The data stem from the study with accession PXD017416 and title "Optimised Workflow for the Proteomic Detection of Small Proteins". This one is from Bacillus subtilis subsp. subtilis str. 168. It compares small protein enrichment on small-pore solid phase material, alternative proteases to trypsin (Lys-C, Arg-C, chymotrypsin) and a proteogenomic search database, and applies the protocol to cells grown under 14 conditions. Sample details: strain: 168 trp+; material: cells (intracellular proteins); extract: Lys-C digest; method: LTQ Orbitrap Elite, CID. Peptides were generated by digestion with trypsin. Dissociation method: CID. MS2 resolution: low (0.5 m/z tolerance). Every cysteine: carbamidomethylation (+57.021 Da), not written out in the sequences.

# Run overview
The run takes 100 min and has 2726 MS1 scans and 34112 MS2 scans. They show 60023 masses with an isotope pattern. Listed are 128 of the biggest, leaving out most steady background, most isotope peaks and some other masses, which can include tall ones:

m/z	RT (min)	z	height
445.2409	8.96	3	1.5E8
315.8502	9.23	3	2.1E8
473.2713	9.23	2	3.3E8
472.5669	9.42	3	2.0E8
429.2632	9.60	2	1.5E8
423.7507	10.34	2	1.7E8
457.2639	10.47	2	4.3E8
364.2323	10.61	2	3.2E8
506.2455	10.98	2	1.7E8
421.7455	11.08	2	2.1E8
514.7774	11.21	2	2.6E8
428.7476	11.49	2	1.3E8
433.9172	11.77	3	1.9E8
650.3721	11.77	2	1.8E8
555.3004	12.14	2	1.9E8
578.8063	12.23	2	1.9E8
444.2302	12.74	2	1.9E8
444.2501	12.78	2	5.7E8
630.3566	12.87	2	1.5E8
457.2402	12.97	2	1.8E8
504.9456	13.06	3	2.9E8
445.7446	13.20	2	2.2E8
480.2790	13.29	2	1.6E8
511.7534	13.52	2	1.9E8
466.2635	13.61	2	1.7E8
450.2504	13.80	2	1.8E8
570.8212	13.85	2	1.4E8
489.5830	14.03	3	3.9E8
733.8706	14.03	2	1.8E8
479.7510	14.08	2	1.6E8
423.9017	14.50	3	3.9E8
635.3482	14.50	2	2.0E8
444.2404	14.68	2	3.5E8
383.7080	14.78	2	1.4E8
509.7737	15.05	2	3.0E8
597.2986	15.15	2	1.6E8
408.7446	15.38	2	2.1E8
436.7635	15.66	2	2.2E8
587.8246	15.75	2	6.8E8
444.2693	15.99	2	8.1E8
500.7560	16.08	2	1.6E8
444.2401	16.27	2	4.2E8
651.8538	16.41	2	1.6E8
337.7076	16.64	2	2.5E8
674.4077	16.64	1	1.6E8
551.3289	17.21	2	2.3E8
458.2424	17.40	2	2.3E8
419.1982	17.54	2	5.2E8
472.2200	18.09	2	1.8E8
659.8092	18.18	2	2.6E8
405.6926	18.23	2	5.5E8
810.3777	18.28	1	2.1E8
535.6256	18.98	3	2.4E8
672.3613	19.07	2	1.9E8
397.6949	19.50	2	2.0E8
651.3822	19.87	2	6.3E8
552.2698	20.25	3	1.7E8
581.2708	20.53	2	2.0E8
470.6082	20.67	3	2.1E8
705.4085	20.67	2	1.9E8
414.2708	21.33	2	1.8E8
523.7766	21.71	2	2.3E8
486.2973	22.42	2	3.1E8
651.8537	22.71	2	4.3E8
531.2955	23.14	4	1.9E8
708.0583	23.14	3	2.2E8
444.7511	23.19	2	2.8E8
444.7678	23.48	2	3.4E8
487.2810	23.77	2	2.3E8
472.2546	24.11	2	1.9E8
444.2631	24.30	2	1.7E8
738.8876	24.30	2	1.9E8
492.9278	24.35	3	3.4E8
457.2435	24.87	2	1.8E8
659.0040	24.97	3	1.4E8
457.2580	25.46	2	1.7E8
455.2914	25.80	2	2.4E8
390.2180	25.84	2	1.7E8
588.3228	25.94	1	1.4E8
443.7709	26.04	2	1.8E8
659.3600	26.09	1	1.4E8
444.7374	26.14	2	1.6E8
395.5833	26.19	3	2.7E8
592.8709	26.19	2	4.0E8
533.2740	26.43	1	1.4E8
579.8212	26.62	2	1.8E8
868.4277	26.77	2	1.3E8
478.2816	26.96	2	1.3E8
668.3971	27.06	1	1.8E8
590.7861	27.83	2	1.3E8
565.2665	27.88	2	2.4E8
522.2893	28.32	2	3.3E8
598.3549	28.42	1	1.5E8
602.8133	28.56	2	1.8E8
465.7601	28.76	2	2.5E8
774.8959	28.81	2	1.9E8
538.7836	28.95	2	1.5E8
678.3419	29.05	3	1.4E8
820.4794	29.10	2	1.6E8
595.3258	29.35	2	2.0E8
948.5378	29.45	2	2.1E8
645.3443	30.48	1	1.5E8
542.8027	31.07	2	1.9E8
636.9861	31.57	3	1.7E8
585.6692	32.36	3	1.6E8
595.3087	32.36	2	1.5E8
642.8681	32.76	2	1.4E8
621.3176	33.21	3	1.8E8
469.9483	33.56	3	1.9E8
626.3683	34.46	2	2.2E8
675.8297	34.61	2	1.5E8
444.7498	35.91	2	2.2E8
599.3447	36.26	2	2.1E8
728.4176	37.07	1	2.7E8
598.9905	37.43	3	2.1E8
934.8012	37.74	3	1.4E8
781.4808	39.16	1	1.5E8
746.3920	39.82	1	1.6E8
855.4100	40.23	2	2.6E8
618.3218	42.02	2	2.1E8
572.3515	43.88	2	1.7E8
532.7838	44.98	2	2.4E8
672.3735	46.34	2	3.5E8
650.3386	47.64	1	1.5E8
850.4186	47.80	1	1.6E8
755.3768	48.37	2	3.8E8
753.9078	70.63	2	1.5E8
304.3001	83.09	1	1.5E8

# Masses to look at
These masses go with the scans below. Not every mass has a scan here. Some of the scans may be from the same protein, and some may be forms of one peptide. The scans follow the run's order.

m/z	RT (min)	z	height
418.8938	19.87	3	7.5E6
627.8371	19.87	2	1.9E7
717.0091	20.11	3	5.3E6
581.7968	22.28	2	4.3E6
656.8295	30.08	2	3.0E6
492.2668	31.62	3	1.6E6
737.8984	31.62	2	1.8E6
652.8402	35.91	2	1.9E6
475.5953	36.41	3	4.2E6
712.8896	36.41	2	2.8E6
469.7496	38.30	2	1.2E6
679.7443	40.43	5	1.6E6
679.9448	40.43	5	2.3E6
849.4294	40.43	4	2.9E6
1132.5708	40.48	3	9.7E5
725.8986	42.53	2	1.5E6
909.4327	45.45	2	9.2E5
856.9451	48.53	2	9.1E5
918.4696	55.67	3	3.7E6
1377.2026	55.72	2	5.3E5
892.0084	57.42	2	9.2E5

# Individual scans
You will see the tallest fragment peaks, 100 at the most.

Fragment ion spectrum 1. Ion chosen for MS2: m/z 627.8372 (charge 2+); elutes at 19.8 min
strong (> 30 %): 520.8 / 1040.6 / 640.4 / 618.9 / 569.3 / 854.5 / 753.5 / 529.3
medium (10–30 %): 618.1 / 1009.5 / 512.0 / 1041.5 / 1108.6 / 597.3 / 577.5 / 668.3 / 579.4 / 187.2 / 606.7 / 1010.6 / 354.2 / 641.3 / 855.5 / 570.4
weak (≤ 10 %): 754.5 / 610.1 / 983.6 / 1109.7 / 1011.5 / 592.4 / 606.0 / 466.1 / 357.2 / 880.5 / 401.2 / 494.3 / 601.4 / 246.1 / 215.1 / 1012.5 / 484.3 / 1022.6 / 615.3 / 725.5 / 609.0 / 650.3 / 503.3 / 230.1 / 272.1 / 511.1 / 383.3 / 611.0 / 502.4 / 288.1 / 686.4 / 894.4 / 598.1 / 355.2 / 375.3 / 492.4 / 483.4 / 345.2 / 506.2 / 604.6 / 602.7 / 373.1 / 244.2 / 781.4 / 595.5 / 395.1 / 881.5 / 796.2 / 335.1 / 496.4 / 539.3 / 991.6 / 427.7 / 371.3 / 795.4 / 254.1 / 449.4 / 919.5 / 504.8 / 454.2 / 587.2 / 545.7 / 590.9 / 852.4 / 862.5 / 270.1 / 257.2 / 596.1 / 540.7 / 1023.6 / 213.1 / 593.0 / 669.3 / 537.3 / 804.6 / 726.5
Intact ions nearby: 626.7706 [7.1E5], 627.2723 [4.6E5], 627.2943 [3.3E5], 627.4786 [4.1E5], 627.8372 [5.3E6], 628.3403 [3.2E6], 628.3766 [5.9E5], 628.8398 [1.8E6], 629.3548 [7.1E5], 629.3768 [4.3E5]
Assignment: TLGETIAGHEVK (confidence 0.99)
Source protein: Dihydroxy-acid dehydratase (ilvD, P51785)
Fragment assignments: 246.1 = y(2); 375.3 = y(3); 569.3 = y(5); 640.4 = y(6); 753.5 = y(7); 854.5 = y(8); 983.6 = y(9); 1040.6 = y(10); 520.8 = y(10)++; 577.5 = y(11)++; 215.1 = b(2); 272.1 = b(3); 401.2 = b(4); 502.4 = b(5); 615.3 = b(6); 686.4 = b(7); 880.5 = b(9); 1009.5 = b(10); 1108.6 = b(11); 357.2 = y(3)-H2O; 494.3 = y(4)-H2O; 512.0 = y(10)-H2O++; 254.1 = b(3)-H2O; 383.3 = b(4)-H2O; 484.3 = b(5)-H2O; 597.3 = b(6)-H2O; 668.3 = b(7)-H2O; 862.5 = b(9)-H2O; 991.6 = b(10)-H2O; 187.2 = a(2); 244.2 = a(3); 373.1 = a(4); 618.9 = parent-H2O++; 570.4 = y(5) isotope; 598.1 = b(6)-H2O isotope; 641.3 = y(6) isotope; 669.3 = b(7)-H2O isotope; 754.5 = y(7) isotope; 855.5 = y(8) isotope; 881.5 = b(9) isotope; 1010.6 = b(10) isotope; 1041.5 = y(10) isotope; 1109.7 = b(11) isotope

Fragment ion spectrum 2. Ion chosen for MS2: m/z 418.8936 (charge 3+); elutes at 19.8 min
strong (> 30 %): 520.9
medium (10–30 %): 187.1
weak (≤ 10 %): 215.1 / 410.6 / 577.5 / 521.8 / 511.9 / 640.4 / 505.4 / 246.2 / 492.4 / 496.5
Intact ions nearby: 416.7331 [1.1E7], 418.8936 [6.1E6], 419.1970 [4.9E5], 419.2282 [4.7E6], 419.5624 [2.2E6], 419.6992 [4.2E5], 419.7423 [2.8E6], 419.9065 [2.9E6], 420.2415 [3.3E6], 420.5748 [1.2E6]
Same neutral mass as scan 1, in a different charge state and at about the same time. Shared peaks include scan 1's b(2), y(2), y(6), y(10)++ and y(11)++.
Assignment: TLGETIAGHEVK (confidence 0.99)
Source protein: Dihydroxy-acid dehydratase (ilvD, P51785)
Fragment assignments: 246.2 = y(2); 640.4 = y(6); 520.9 = y(10)++; 577.5 = y(11)++; 215.1 = b(2); 187.1 = a(2)

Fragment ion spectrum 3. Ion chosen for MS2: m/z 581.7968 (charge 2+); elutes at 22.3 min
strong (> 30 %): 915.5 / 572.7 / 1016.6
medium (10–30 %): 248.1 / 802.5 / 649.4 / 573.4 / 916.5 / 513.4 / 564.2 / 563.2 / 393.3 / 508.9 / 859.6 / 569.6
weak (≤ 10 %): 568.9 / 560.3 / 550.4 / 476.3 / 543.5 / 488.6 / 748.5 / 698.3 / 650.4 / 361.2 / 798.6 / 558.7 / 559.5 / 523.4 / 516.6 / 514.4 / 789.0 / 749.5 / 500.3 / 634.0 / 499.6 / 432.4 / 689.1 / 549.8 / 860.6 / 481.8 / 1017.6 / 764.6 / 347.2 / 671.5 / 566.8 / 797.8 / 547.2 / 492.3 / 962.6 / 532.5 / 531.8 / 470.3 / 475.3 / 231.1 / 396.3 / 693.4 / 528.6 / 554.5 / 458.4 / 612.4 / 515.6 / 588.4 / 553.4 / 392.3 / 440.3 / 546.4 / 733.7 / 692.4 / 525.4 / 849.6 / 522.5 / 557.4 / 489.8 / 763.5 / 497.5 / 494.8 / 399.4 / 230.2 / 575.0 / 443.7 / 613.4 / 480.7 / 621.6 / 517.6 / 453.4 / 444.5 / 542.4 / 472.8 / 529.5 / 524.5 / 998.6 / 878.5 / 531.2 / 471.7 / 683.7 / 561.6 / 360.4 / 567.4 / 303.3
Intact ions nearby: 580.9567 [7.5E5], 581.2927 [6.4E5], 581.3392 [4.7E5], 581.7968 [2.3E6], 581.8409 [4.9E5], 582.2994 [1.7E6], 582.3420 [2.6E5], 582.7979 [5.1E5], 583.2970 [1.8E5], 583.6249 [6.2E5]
Assignment: AELRSNMITQ (confidence 0.99)
Source protein: Dihydroxy-acid dehydratase (ilvD, P51785)
Fragment assignments: 248.1 = y(2); 361.2 = y(3); 492.3 = y(4); 693.4 = y(6); 849.6 = y(7); 962.6 = y(8); 470.3 = b(4); 557.4 = b(5); 671.5 = b(6); 802.5 = b(7); 915.5 = b(8); 1016.6 = b(9); 508.9 = b(9)++; 230.2 = y(2)-H2O; 231.1 = y(2)-NH3; 475.3 = y(4)-NH3; 453.4 = b(4)-NH3; 998.6 = b(9)-H2O; 572.7 = parent-H2O++; 916.5 = b(8) isotope; 1017.6 = b(9) isotope

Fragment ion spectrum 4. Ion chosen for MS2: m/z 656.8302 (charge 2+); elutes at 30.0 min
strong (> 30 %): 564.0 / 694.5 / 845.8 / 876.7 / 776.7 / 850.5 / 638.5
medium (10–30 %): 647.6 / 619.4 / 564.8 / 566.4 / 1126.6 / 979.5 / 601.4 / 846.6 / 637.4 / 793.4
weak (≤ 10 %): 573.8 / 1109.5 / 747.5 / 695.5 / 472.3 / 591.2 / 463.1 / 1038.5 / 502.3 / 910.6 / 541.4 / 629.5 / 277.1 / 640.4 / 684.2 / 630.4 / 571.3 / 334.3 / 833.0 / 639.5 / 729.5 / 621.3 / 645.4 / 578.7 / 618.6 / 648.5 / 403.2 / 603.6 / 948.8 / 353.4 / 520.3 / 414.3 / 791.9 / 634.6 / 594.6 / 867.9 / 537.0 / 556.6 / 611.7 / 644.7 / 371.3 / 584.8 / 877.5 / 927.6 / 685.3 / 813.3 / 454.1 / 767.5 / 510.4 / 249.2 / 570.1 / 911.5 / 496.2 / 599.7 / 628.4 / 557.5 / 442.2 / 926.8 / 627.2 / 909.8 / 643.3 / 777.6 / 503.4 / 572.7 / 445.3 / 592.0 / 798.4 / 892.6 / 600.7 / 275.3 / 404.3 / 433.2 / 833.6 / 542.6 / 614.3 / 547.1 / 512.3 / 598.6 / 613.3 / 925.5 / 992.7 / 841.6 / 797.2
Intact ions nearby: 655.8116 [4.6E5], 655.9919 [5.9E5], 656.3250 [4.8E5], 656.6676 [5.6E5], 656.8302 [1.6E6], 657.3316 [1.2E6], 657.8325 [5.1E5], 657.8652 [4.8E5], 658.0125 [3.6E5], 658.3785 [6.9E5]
Assignment: SVFEGVGAYQAGK (confidence 0.99)
Source protein: Dihydroxy-acid dehydratase (ilvD, P51785)
Fragment assignments: 275.3 = y(3); 403.2 = y(4); 566.4 = y(5); 637.4 = y(6); 694.5 = y(7); 793.4 = y(8); 850.5 = y(9); 979.5 = y(10); 1126.6 = y(11); 564.0 = y(11)++; 334.3 = b(3); 520.3 = b(5); 619.4 = b(6); 747.5 = b(8); 910.6 = b(9); 1038.5 = b(10); 1109.5 = b(11); 445.3 = b(4)-H2O; 502.3 = b(5)-H2O; 601.4 = b(6)-H2O; 729.5 = b(8)-H2O; 892.6 = b(9)-H2O; 647.6 = parent-H2O++; 503.4 = b(5)-H2O isotope; 695.5 = y(7) isotope; 911.5 = b(9) isotope

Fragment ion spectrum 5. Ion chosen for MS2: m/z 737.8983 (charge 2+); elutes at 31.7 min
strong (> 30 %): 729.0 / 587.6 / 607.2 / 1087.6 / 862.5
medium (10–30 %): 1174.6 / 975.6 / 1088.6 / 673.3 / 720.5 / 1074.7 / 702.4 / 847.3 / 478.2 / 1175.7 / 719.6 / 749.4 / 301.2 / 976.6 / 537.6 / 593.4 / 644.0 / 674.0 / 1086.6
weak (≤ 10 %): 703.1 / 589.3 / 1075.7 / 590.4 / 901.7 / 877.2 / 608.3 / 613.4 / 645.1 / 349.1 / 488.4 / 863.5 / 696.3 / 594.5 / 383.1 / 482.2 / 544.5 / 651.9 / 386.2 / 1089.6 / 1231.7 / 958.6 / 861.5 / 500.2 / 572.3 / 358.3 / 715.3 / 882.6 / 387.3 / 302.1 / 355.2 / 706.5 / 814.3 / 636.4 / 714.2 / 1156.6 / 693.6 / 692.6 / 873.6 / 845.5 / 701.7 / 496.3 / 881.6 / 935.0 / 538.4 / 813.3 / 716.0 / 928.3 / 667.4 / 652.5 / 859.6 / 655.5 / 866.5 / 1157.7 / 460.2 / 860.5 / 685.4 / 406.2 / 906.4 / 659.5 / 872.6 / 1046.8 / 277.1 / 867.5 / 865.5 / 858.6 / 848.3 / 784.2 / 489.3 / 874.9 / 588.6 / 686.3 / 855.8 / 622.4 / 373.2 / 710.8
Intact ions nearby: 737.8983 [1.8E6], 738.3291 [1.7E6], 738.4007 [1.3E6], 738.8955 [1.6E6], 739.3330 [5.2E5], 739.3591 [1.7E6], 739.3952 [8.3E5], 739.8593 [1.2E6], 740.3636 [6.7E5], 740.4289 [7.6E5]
Assignment: EGDVVIIRYEGPK (confidence 0.99)
Source protein: Dihydroxy-acid dehydratase (ilvD, P51785)
Fragment assignments: 301.2 = y(3); 593.4 = y(5); 749.4 = y(6); 862.5 = y(7); 975.6 = y(8); 1074.7 = y(9); 587.6 = y(10)++; 673.3 = y(12)++; 302.1 = b(3); 500.2 = b(5); 613.4 = b(6); 882.6 = b(8); 1174.6 = b(10); 1231.7 = b(11); 383.1 = b(4)-H2O; 482.2 = b(5)-H2O; 865.5 = b(8)-NH3; 373.2 = a(4); 729.0 = parent-H2O++; 863.5 = y(7) isotope; 976.6 = y(8) isotope; 1075.7 = y(9) isotope; 1175.7 = b(10) isotope

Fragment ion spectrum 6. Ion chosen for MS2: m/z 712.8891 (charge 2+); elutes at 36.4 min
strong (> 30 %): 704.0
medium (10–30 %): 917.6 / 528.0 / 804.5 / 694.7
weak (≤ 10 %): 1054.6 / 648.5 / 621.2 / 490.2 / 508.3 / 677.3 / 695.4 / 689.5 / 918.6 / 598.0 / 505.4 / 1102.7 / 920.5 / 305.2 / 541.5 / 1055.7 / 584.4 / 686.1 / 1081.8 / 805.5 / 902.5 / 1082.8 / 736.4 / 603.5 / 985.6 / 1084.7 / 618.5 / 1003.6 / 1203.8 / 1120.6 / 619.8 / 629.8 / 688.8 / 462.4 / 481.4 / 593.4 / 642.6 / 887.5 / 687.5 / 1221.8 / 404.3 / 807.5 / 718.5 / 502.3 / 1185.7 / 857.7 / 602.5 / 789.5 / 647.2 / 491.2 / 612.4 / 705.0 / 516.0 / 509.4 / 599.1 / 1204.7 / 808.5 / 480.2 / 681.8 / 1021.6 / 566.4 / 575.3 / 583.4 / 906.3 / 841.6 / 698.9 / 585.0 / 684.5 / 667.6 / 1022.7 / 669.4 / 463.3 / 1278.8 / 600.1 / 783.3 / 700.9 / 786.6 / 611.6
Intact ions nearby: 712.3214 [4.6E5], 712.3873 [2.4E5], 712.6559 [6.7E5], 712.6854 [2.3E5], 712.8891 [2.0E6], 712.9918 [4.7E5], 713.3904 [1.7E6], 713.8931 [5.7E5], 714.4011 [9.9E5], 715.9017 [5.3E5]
Assignment: EGALHLDALTVTGK (confidence 0.99)
Source protein: Dihydroxy-acid dehydratase (ilvD, P51785)
Fragment assignments: 305.2 = y(3); 505.4 = y(5); 618.5 = y(6); 689.5 = y(7); 804.5 = y(8); 917.6 = y(9); 1054.6 = y(10); 528.0 = y(10)++; 584.4 = y(11)++; 619.8 = y(12)++; 648.5 = y(13)++; 508.3 = b(5); 736.4 = b(7); 920.5 = b(9); 1120.6 = b(11); 490.2 = b(5)-H2O; 603.5 = b(6)-H2O; 902.5 = b(9)-H2O; 1003.6 = b(10)-H2O; 1102.7 = b(11)-H2O; 1203.8 = b(12)-H2O; 704.0 = parent-H2O++; 491.2 = b(5)-H2O isotope; 509.4 = b(5) isotope; 805.5 = y(8) isotope; 918.6 = y(9) isotope; 1055.7 = y(10) isotope; 1204.7 = b(12)-H2O isotope

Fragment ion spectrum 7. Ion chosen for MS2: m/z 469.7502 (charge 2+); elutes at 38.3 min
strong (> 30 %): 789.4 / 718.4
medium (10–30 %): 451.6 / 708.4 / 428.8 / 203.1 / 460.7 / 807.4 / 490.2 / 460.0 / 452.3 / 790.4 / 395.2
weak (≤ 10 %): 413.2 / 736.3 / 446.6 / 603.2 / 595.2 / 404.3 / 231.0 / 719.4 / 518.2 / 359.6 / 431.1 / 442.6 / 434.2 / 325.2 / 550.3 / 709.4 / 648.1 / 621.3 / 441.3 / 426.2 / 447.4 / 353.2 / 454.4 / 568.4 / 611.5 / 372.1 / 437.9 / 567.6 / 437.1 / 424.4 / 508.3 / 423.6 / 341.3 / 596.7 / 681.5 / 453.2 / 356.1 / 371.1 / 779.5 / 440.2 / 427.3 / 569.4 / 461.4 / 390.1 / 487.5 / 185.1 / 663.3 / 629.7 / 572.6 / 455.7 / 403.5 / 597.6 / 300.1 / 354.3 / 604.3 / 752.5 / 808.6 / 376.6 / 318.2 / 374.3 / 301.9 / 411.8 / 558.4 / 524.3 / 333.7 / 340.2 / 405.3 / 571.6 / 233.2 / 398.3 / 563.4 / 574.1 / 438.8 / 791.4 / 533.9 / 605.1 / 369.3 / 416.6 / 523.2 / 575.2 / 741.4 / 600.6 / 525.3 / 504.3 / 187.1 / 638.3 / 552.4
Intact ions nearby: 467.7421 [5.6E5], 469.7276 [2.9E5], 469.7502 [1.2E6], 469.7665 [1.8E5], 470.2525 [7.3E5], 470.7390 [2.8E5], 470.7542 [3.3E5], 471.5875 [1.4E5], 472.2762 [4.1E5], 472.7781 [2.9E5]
Relative to scan 6, the neutral mass is about 486.28 Da lighter. Shared peaks include scan 6's b(5) and b(7). Moved by the same mass: scan 6's y(7) to 203.1 (y(2) here), y(9) to 431.1 (y(4) here), y(10) to 568.4 (y(5) here).
Assignment: EGALHLDAL (confidence 0.99)
Source protein: Dihydroxy-acid dehydratase (ilvD, P51785)
Fragment assignments: 203.1 = y(2); 431.1 = y(4); 568.4 = y(5); 681.5 = y(6); 371.1 = b(4); 508.3 = b(5); 621.3 = b(6); 736.3 = b(7); 807.4 = b(8); 413.2 = y(4)-H2O; 550.3 = y(5)-H2O; 353.2 = b(4)-H2O; 490.2 = b(5)-H2O; 603.2 = b(6)-H2O; 718.4 = b(7)-H2O; 789.4 = b(8)-H2O; 708.4 = a(7); 460.7 = parent-H2O++; 604.3 = b(6)-H2O isotope; 719.4 = b(7)-H2O isotope; 790.4 = b(8)-H2O isotope; 808.6 = b(8) isotope

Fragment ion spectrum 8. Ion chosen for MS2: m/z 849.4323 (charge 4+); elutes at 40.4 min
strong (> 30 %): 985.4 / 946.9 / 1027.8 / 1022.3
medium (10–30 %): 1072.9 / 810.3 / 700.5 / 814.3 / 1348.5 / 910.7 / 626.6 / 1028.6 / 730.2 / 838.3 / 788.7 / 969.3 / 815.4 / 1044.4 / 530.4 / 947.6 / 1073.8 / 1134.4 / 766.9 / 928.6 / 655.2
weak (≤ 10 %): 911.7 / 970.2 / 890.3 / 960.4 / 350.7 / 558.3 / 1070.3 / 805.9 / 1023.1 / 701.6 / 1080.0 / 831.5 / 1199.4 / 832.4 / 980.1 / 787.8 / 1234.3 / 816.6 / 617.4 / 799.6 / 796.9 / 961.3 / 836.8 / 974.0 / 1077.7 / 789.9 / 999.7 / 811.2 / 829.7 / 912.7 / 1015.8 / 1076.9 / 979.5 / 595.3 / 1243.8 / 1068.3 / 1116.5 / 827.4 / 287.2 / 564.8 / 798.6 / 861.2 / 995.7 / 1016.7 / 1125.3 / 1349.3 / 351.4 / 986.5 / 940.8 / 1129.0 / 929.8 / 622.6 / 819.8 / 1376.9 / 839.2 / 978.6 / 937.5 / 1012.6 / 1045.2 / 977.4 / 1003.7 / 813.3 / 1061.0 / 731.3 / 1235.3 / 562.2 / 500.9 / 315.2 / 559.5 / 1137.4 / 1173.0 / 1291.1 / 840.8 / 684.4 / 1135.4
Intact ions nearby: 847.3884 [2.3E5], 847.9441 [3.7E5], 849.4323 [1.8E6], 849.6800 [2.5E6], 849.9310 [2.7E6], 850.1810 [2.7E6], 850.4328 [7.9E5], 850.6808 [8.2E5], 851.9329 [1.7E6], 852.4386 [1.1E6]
Assignment: TGGVQN(deam)GITRHEGPAVVFDSQDEALDGIINRK (confidence 0.80); else TGGVQ(deam)NGITRHEGPAVVFDSQDEALDGIINRK (confidence 0.10)
Source protein: Dihydroxy-acid dehydratase (ilvD, P51785)
Fragment assignments (top candidate): 530.4 = y(4); 700.5 = y(6); 928.6 = y(8); 999.7 = y(9); 1243.8 = y(11); 910.7 = y(16)++; 995.7 = y(18)++; 1044.4 = y(19)++; 1072.9 = y(20)++; 946.9 = y(26)+++; 1027.8 = y(28)+++; 315.2 = b(4); 558.3 = b(6); 985.4 = b(10); 626.6 = b(12)++; 655.2 = b(13)++; 788.7 = b(16)++; 838.3 = b(17)++; 969.3 = b(19)++; 1134.4 = b(22)++; 1348.5 = b(26)++; 730.2 = y(13)++ or b(15)-H2O++; 701.6 = y(6) isotope; 929.8 = y(8) isotope; 986.5 = b(10) isotope

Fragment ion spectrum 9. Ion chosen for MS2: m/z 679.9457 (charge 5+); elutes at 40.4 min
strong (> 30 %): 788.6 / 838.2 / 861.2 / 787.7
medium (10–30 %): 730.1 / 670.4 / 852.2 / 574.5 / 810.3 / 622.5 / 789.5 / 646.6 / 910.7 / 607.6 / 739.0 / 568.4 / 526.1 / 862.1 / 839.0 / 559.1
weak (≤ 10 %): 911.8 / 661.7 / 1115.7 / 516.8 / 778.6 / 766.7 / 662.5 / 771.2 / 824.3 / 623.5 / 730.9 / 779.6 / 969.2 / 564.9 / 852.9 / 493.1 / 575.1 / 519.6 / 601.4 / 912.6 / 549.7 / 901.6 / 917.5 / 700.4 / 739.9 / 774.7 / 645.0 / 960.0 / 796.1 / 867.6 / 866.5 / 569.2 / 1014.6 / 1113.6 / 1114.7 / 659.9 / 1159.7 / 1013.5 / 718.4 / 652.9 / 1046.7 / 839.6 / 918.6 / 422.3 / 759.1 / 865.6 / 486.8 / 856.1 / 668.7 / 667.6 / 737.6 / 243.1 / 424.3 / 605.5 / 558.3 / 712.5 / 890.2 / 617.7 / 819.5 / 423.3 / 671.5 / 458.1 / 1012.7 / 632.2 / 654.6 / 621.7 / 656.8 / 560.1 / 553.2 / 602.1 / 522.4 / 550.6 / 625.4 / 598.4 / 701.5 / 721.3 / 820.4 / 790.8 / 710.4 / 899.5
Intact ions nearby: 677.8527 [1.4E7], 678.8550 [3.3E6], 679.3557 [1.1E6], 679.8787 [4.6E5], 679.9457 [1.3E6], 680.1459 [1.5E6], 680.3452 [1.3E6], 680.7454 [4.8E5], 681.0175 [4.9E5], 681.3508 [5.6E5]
Assignment: TGGVQ(deam)NGITRHEGPAVVFDSQDEALDGIINRK selected as M+1 (confidence 0.85)
Source protein: Dihydroxy-acid dehydratase (ilvD, P51785)
Fragment assignments: 700.4 = y(6); 622.5 = y(11)++; 787.7 = y(14)++; 910.7 = y(16)++; 607.6 = y(16)+++; 739.0 = b(15)++; 788.6 = b(16)++; 526.1 = b(16)+++; 838.2 = b(17)++; 559.1 = b(17)+++; 646.6 = b(19)+++; 730.1 = y(13)++ or b(15)-H2O++; 861.2 = y(15)++ or b(25)+++; 701.5 = y(6) isotope

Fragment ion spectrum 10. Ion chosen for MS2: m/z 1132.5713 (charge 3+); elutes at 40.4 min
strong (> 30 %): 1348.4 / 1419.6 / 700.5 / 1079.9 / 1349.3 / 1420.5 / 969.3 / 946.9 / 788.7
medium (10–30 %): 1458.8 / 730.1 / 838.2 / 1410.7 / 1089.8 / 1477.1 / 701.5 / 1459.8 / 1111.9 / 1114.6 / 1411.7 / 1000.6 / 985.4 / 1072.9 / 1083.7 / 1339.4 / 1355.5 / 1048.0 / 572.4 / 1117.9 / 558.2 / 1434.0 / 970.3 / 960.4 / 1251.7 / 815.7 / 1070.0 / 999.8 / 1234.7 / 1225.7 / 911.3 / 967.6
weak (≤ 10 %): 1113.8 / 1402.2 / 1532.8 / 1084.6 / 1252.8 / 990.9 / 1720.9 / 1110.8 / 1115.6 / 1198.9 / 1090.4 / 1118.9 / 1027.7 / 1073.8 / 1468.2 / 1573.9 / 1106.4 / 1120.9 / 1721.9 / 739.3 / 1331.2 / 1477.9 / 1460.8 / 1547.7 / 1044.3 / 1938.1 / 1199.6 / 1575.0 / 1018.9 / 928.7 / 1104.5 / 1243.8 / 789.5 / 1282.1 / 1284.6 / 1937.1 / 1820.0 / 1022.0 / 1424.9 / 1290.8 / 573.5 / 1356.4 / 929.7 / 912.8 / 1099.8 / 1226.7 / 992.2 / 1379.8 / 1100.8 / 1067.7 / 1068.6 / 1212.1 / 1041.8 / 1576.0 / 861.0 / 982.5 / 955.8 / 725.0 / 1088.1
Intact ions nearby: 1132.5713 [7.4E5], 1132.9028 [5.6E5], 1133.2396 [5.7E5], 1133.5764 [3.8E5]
Assignment: TGGVQN(deam)GITRHEGPAVVFDSQDEALDGIINRK selected as M+1 (confidence 0.85)
Source protein: Dihydroxy-acid dehydratase (ilvD, P51785)
Fragment assignments: 700.5 = y(6); 815.7 = y(7); 928.7 = y(8); 999.8 = y(9); 1243.8 = y(11); 1458.8 = y(13); 1573.9 = y(14); 1720.9 = y(15); 1820.0 = y(16); 1044.3 = y(19)++; 1072.9 = y(20)++; 1419.6 = y(26)++; 946.9 = y(26)+++; 1477.1 = y(27)++; 1027.7 = y(28)+++; 1079.9 = y(30)+++; 558.2 = b(6); 985.4 = b(10); 1251.7 = b(12); 788.7 = b(16)++; 838.2 = b(17)++; 911.3 = b(18)++; 1937.1 = b(19); 969.3 = b(19)++; 1198.9 = b(23)++; 1348.4 = b(26)++; 1083.7 = b(31)+++; 982.5 = y(9)-NH3; 967.6 = b(10)-H2O; 1104.5 = b(11)-H2O; 1067.7 = b(21)-H2O++; 1339.4 = b(26)-H2O++; 730.1 = y(13)++ or b(15)-H2O++; 701.5 = y(6) isotope; 1252.8 = b(12) isotope; 1459.8 = y(13) isotope; 1575.0 = y(14) isotope; 1721.9 = y(15) isotope; 1938.1 = b(19) isotope

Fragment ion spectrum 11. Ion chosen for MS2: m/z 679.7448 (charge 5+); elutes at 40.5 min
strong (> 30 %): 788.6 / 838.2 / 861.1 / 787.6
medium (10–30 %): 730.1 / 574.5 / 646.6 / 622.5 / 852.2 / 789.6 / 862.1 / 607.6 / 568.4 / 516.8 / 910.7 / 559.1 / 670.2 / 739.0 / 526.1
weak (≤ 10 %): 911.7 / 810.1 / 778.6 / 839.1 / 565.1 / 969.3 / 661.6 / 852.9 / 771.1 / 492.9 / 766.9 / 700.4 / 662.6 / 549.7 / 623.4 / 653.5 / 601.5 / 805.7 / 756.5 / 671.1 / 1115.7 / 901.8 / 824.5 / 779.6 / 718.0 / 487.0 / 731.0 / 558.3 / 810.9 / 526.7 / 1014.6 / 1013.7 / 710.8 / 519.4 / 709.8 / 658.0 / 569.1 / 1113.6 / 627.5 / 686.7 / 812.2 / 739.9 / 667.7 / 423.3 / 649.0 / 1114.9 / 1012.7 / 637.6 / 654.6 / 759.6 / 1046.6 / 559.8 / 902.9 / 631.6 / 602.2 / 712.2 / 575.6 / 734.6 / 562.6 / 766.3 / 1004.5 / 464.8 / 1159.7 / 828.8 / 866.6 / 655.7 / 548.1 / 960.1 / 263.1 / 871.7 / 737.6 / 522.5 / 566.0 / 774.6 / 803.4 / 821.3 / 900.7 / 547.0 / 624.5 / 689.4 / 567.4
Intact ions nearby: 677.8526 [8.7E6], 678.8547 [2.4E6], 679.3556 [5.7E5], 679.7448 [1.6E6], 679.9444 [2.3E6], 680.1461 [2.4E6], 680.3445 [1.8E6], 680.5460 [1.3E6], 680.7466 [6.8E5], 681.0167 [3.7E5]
Assignment: TGGVQN(deam)GITRHEGPAVVFDSQDEALDGIINRK (confidence 0.65); else TGGVQ(deam)NGITRHEGPAVVFDSQDEALDGIINRK (confidence 0.15)
Source protein: Dihydroxy-acid dehydratase (ilvD, P51785), if the peptide is right
Fragment assignments (top candidate): 700.4 = y(6); 622.5 = y(11)++; 787.6 = y(14)++; 910.7 = y(16)++; 607.6 = y(16)+++; 558.3 = b(6); 739.0 = b(15)++; 788.6 = b(16)++; 526.1 = b(16)+++; 838.2 = b(17)++; 559.1 = b(17)+++; 646.6 = b(19)+++; 730.1 = y(13)++ or b(15)-H2O++; 861.1 = y(15)++ or b(25)+++

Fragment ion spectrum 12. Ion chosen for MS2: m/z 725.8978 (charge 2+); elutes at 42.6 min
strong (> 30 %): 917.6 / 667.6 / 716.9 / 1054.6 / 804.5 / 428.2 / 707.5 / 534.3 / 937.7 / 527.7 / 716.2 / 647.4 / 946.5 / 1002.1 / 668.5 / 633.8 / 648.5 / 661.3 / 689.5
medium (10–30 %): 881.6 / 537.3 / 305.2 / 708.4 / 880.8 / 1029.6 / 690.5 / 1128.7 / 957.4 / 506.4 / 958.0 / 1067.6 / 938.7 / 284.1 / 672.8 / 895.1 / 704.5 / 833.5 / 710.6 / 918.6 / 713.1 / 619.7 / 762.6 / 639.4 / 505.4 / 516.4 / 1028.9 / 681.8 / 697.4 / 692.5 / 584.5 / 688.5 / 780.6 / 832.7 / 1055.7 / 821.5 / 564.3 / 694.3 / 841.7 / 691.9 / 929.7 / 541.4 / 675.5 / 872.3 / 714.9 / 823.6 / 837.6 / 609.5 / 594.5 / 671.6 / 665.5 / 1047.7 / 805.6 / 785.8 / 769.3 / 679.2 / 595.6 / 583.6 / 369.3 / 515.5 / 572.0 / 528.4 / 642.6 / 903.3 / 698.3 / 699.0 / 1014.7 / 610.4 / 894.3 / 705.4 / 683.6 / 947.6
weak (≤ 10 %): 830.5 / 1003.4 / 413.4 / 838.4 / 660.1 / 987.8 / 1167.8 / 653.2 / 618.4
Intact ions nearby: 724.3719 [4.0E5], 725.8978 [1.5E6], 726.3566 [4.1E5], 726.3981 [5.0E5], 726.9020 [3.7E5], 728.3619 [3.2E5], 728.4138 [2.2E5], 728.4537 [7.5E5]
Relative to scan 6, the neutral mass is about 26.02 Da heavier. The peaks in common include scan 6's y(3), y(5), y(6), y(7), y(8), y(9), y(10) and y(10)++. Moved by the same mass: that scan's b(5) to 534.3, b(9) to 946.5.
Assignment: (+26)-EGALHLDALTVTGK (confidence 0.85)
Source protein: Dihydroxy-acid dehydratase (ilvD, P51785)
Fragment assignments: 305.2 = y(3); 505.4 = y(5); 618.4 = y(6); 689.5 = y(7); 804.5 = y(8); 917.6 = y(9); 1054.6 = y(10); 527.7 = y(10)++; 1167.8 = y(11); 284.1 = b(3); 534.3 = b(5); 647.4 = b(6); 833.5 = b(8); 946.5 = b(9); 716.9 = parent-H2O++; 805.6 = y(8) isotope; 918.6 = y(9) isotope; 947.6 = b(9) isotope; 1055.7 = y(10) isotope

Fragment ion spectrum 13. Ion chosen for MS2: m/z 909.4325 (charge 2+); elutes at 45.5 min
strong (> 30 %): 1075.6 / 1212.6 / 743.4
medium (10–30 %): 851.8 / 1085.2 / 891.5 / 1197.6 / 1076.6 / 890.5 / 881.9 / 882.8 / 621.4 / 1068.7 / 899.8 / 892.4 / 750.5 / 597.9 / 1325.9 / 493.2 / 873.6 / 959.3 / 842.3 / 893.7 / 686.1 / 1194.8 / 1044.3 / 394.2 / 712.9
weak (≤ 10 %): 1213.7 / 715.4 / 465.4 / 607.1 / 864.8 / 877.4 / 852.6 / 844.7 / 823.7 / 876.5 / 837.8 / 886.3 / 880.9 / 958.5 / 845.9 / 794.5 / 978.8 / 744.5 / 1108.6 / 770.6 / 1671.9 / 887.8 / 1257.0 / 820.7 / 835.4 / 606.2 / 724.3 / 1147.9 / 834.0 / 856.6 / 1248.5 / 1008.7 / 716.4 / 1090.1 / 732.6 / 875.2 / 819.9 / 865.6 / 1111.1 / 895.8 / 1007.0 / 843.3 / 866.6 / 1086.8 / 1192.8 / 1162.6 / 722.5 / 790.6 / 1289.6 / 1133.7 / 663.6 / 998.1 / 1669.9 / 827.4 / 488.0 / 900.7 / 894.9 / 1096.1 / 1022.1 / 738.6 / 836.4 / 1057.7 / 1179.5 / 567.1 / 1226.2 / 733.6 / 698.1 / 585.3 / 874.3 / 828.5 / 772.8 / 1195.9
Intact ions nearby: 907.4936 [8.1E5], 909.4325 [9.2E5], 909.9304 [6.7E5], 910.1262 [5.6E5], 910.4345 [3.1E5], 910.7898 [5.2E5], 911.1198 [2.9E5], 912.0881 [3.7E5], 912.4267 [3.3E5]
Assignment: DYDVIHPLDQ(deam)PFTEK (confidence 0.99)
Source protein: Dihydroxy-acid dehydratase (ilvD, P51785)
Fragment assignments: 621.4 = y(5); 750.5 = y(6); 1075.6 = y(9); 1212.6 = y(10); 607.1 = y(10)++; 1325.9 = y(11); 770.6 = y(13)++; 394.2 = b(3); 493.2 = b(4); 743.4 = b(6); 1068.7 = b(9); 1197.6 = b(10); 1671.9 = b(14); 597.9 = y(10)-H2O++; 715.4 = a(6); 744.5 = b(6) isotope; 1076.6 = y(9) isotope; 1213.7 = y(10) isotope

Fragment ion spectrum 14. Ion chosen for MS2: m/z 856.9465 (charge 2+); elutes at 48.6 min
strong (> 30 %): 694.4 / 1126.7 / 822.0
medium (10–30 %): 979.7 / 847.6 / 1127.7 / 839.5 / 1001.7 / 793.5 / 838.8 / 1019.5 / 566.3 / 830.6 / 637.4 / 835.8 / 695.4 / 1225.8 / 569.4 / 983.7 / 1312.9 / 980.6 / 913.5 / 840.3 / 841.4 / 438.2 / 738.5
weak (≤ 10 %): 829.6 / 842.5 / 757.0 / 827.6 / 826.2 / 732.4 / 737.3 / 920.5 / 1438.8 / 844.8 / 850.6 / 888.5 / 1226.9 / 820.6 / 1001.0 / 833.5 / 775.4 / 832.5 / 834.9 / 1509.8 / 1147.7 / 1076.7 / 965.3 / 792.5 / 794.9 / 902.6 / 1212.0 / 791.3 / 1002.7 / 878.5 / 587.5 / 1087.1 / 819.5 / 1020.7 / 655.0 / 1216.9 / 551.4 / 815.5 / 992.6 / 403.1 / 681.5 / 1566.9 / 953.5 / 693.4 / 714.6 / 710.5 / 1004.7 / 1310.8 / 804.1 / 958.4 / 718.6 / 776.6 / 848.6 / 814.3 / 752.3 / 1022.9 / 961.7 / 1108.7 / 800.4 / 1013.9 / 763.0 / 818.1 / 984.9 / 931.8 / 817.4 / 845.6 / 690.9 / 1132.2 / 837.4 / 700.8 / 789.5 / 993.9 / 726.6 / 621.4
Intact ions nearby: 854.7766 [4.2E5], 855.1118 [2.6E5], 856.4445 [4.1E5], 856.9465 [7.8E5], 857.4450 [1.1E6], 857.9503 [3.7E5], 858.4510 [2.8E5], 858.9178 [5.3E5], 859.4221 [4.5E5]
Against scan 4, this peptide measures about 400.23 Da heavier. Shared peaks include scan 4's y(5), y(6), y(7), y(8), y(9), y(10) and y(11). Shifted by that mass: scan 4's b(5) to 920.5 (b(9) here), b(6) to 1019.5 (b(10) here), b(8) to 1147.7 (b(12) here), b(9) to 1310.8 (b(13) here), b(10) to 1438.8 (b(14) here).
Assignment: ISLSSVFEGVGAYQAGK (confidence 0.99)
Source protein: Dihydroxy-acid dehydratase (ilvD, P51785)
Fragment assignments: 566.3 = y(5); 637.4 = y(6); 694.4 = y(7); 793.5 = y(8); 850.6 = y(9); 979.7 = y(10); 1126.7 = y(11); 1225.8 = y(12); 1312.9 = y(13); 757.0 = y(15)++; 587.5 = b(6); 920.5 = b(9); 1019.5 = b(10); 1076.7 = b(11); 1147.7 = b(12); 1310.8 = b(13); 1438.8 = b(14); 1509.8 = b(15); 1566.9 = b(16); 833.5 = y(9)-NH3; 1108.7 = y(11)-H2O; 569.4 = b(6)-H2O; 902.6 = b(9)-H2O; 1001.7 = b(10)-H2O; 695.4 = y(7) isotope; 980.6 = y(10) isotope; 1002.7 = b(10)-H2O isotope; 1020.7 = b(10) isotope; 1127.7 = y(11) isotope; 1226.9 = y(12) isotope

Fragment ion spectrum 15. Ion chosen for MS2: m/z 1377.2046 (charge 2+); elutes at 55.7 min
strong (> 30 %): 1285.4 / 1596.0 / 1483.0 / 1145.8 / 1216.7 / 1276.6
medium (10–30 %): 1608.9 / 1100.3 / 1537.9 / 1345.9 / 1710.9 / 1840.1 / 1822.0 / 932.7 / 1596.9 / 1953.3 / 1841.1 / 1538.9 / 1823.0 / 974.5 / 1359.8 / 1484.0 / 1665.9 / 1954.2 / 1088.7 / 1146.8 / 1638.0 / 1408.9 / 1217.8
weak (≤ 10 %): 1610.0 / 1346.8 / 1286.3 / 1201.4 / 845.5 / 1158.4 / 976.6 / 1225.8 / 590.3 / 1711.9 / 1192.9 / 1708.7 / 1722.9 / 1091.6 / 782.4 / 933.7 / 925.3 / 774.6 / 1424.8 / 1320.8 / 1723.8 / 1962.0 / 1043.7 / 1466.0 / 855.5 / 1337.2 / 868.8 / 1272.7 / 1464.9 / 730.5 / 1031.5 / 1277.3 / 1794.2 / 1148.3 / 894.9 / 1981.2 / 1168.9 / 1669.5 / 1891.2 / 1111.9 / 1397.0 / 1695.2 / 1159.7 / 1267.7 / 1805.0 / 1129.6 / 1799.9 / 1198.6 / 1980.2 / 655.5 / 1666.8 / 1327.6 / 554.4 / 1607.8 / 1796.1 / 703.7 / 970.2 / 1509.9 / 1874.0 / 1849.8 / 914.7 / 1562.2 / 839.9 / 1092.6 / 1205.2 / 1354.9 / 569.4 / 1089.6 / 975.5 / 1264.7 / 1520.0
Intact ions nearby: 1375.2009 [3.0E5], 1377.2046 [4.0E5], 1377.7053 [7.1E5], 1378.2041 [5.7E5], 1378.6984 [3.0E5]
Assignment: LAPASDVFIEDLHEAGGVSAALNELSK (confidence 0.99)
Source protein: Dihydroxy-acid dehydratase (ilvD, P51785)
Fragment assignments: 590.3 = y(5); 703.7 = y(6); 774.6 = y(7); 845.5 = y(8); 932.7 = y(9); 1088.7 = y(11); 1145.8 = y(12); 1216.7 = y(13); 1345.9 = y(14); 1483.0 = y(15); 1596.0 = y(16); 1710.9 = y(17); 1840.1 = y(18); 1953.3 = y(19); 1100.3 = y(21)++; 1285.4 = y(25)++; 1320.8 = y(26)++; 1043.7 = b(10); 1408.9 = b(13); 1537.9 = b(14); 1608.9 = b(15); 1665.9 = b(16); 1722.9 = b(17); 1822.0 = b(18); 1980.2 = b(20); 1464.9 = y(15)-H2O; 1509.9 = a(14); 1638.0 = a(16); 933.7 = y(9) isotope; 1089.6 = y(11) isotope; 1146.8 = y(12) isotope; 1217.8 = y(13) isotope; 1346.8 = y(14) isotope; 1484.0 = y(15) isotope; 1538.9 = b(14) isotope; 1596.9 = y(16) isotope; 1610.0 = b(15) isotope; 1666.8 = b(16) isotope; 1711.9 = y(17) isotope; 1723.8 = b(17) isotope; 1841.1 = y(18) isotope; 1954.2 = y(19) isotope; 1981.2 = b(20) isotope

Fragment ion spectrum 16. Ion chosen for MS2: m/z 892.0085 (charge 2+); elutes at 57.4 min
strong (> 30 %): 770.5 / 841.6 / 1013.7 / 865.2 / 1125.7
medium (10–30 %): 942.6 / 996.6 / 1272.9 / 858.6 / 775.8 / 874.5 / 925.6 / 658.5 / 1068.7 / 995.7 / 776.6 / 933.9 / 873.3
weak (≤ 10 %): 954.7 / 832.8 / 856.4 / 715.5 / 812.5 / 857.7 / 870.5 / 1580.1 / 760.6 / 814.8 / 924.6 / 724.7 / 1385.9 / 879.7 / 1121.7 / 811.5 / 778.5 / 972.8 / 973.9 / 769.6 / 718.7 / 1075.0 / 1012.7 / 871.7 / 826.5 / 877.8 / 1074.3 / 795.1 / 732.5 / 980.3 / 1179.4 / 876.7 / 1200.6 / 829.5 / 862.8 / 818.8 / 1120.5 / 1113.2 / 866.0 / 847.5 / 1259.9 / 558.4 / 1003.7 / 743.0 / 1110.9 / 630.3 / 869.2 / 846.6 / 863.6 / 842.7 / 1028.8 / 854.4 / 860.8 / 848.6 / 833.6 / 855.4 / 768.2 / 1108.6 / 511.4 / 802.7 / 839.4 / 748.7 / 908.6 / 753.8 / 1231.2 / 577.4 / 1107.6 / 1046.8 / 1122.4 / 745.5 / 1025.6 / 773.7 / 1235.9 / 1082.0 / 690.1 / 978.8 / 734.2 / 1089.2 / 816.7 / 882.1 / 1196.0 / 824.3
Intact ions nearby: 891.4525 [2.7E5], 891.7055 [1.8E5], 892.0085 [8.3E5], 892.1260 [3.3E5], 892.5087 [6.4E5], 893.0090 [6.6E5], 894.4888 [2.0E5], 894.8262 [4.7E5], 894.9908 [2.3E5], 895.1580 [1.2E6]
Assignment: no confident match

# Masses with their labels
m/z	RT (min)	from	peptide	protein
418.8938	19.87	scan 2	TLGETIAGHEVK	ilvD
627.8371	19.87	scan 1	TLGETIAGHEVK	ilvD
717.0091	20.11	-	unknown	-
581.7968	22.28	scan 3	AELRSNMITQ	ilvD
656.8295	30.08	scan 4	SVFEGVGAYQAGK	ilvD
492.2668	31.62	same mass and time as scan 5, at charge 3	EGDVVIIRYEGPK	ilvD
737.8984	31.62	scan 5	EGDVVIIRYEGPK	ilvD
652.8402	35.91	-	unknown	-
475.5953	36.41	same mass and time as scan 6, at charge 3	EGALHLDALTVTGK	ilvD
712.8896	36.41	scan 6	EGALHLDALTVTGK	ilvD
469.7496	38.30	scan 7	EGALHLDAL	ilvD
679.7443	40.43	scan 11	TGGVQN(deam)GITRHEGPAVVFDSQDEALDGIINRK (uncertain)	ilvD, if the peptide is right
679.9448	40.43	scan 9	TGGVQ(deam)NGITRHEGPAVVFDSQDEALDGIINRK selected as M+1	ilvD
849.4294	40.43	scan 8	TGGVQN(deam)GITRHEGPAVVFDSQDEALDGIINRK (site uncertain)	ilvD
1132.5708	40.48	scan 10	TGGVQN(deam)GITRHEGPAVVFDSQDEALDGIINRK selected as M+1	ilvD
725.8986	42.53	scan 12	(+26)-EGALHLDALTVTGK	ilvD
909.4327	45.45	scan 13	DYDVIHPLDQ(deam)PFTEK	ilvD
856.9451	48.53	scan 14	ISLSSVFEGVGAYQAGK	ilvD
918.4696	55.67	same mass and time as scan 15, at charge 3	LAPASDVFIEDLHEAGGVSAALNELSK	ilvD
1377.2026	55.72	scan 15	LAPASDVFIEDLHEAGGVSAALNELSK	ilvD
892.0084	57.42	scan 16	unknown	-

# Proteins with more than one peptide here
- Scans 1, 2, 3, 4, 5, 6, 7, 8, 9, 10, 12, 13, 14 and 15: 10 peptides of Dihydroxy-acid dehydratase (ilvD, P51785). These scans cover residues 2-11, 159-175, 307-333, 335-375, 394-425 and 428-440 of its 558 residues. Scan 11 may belong here too.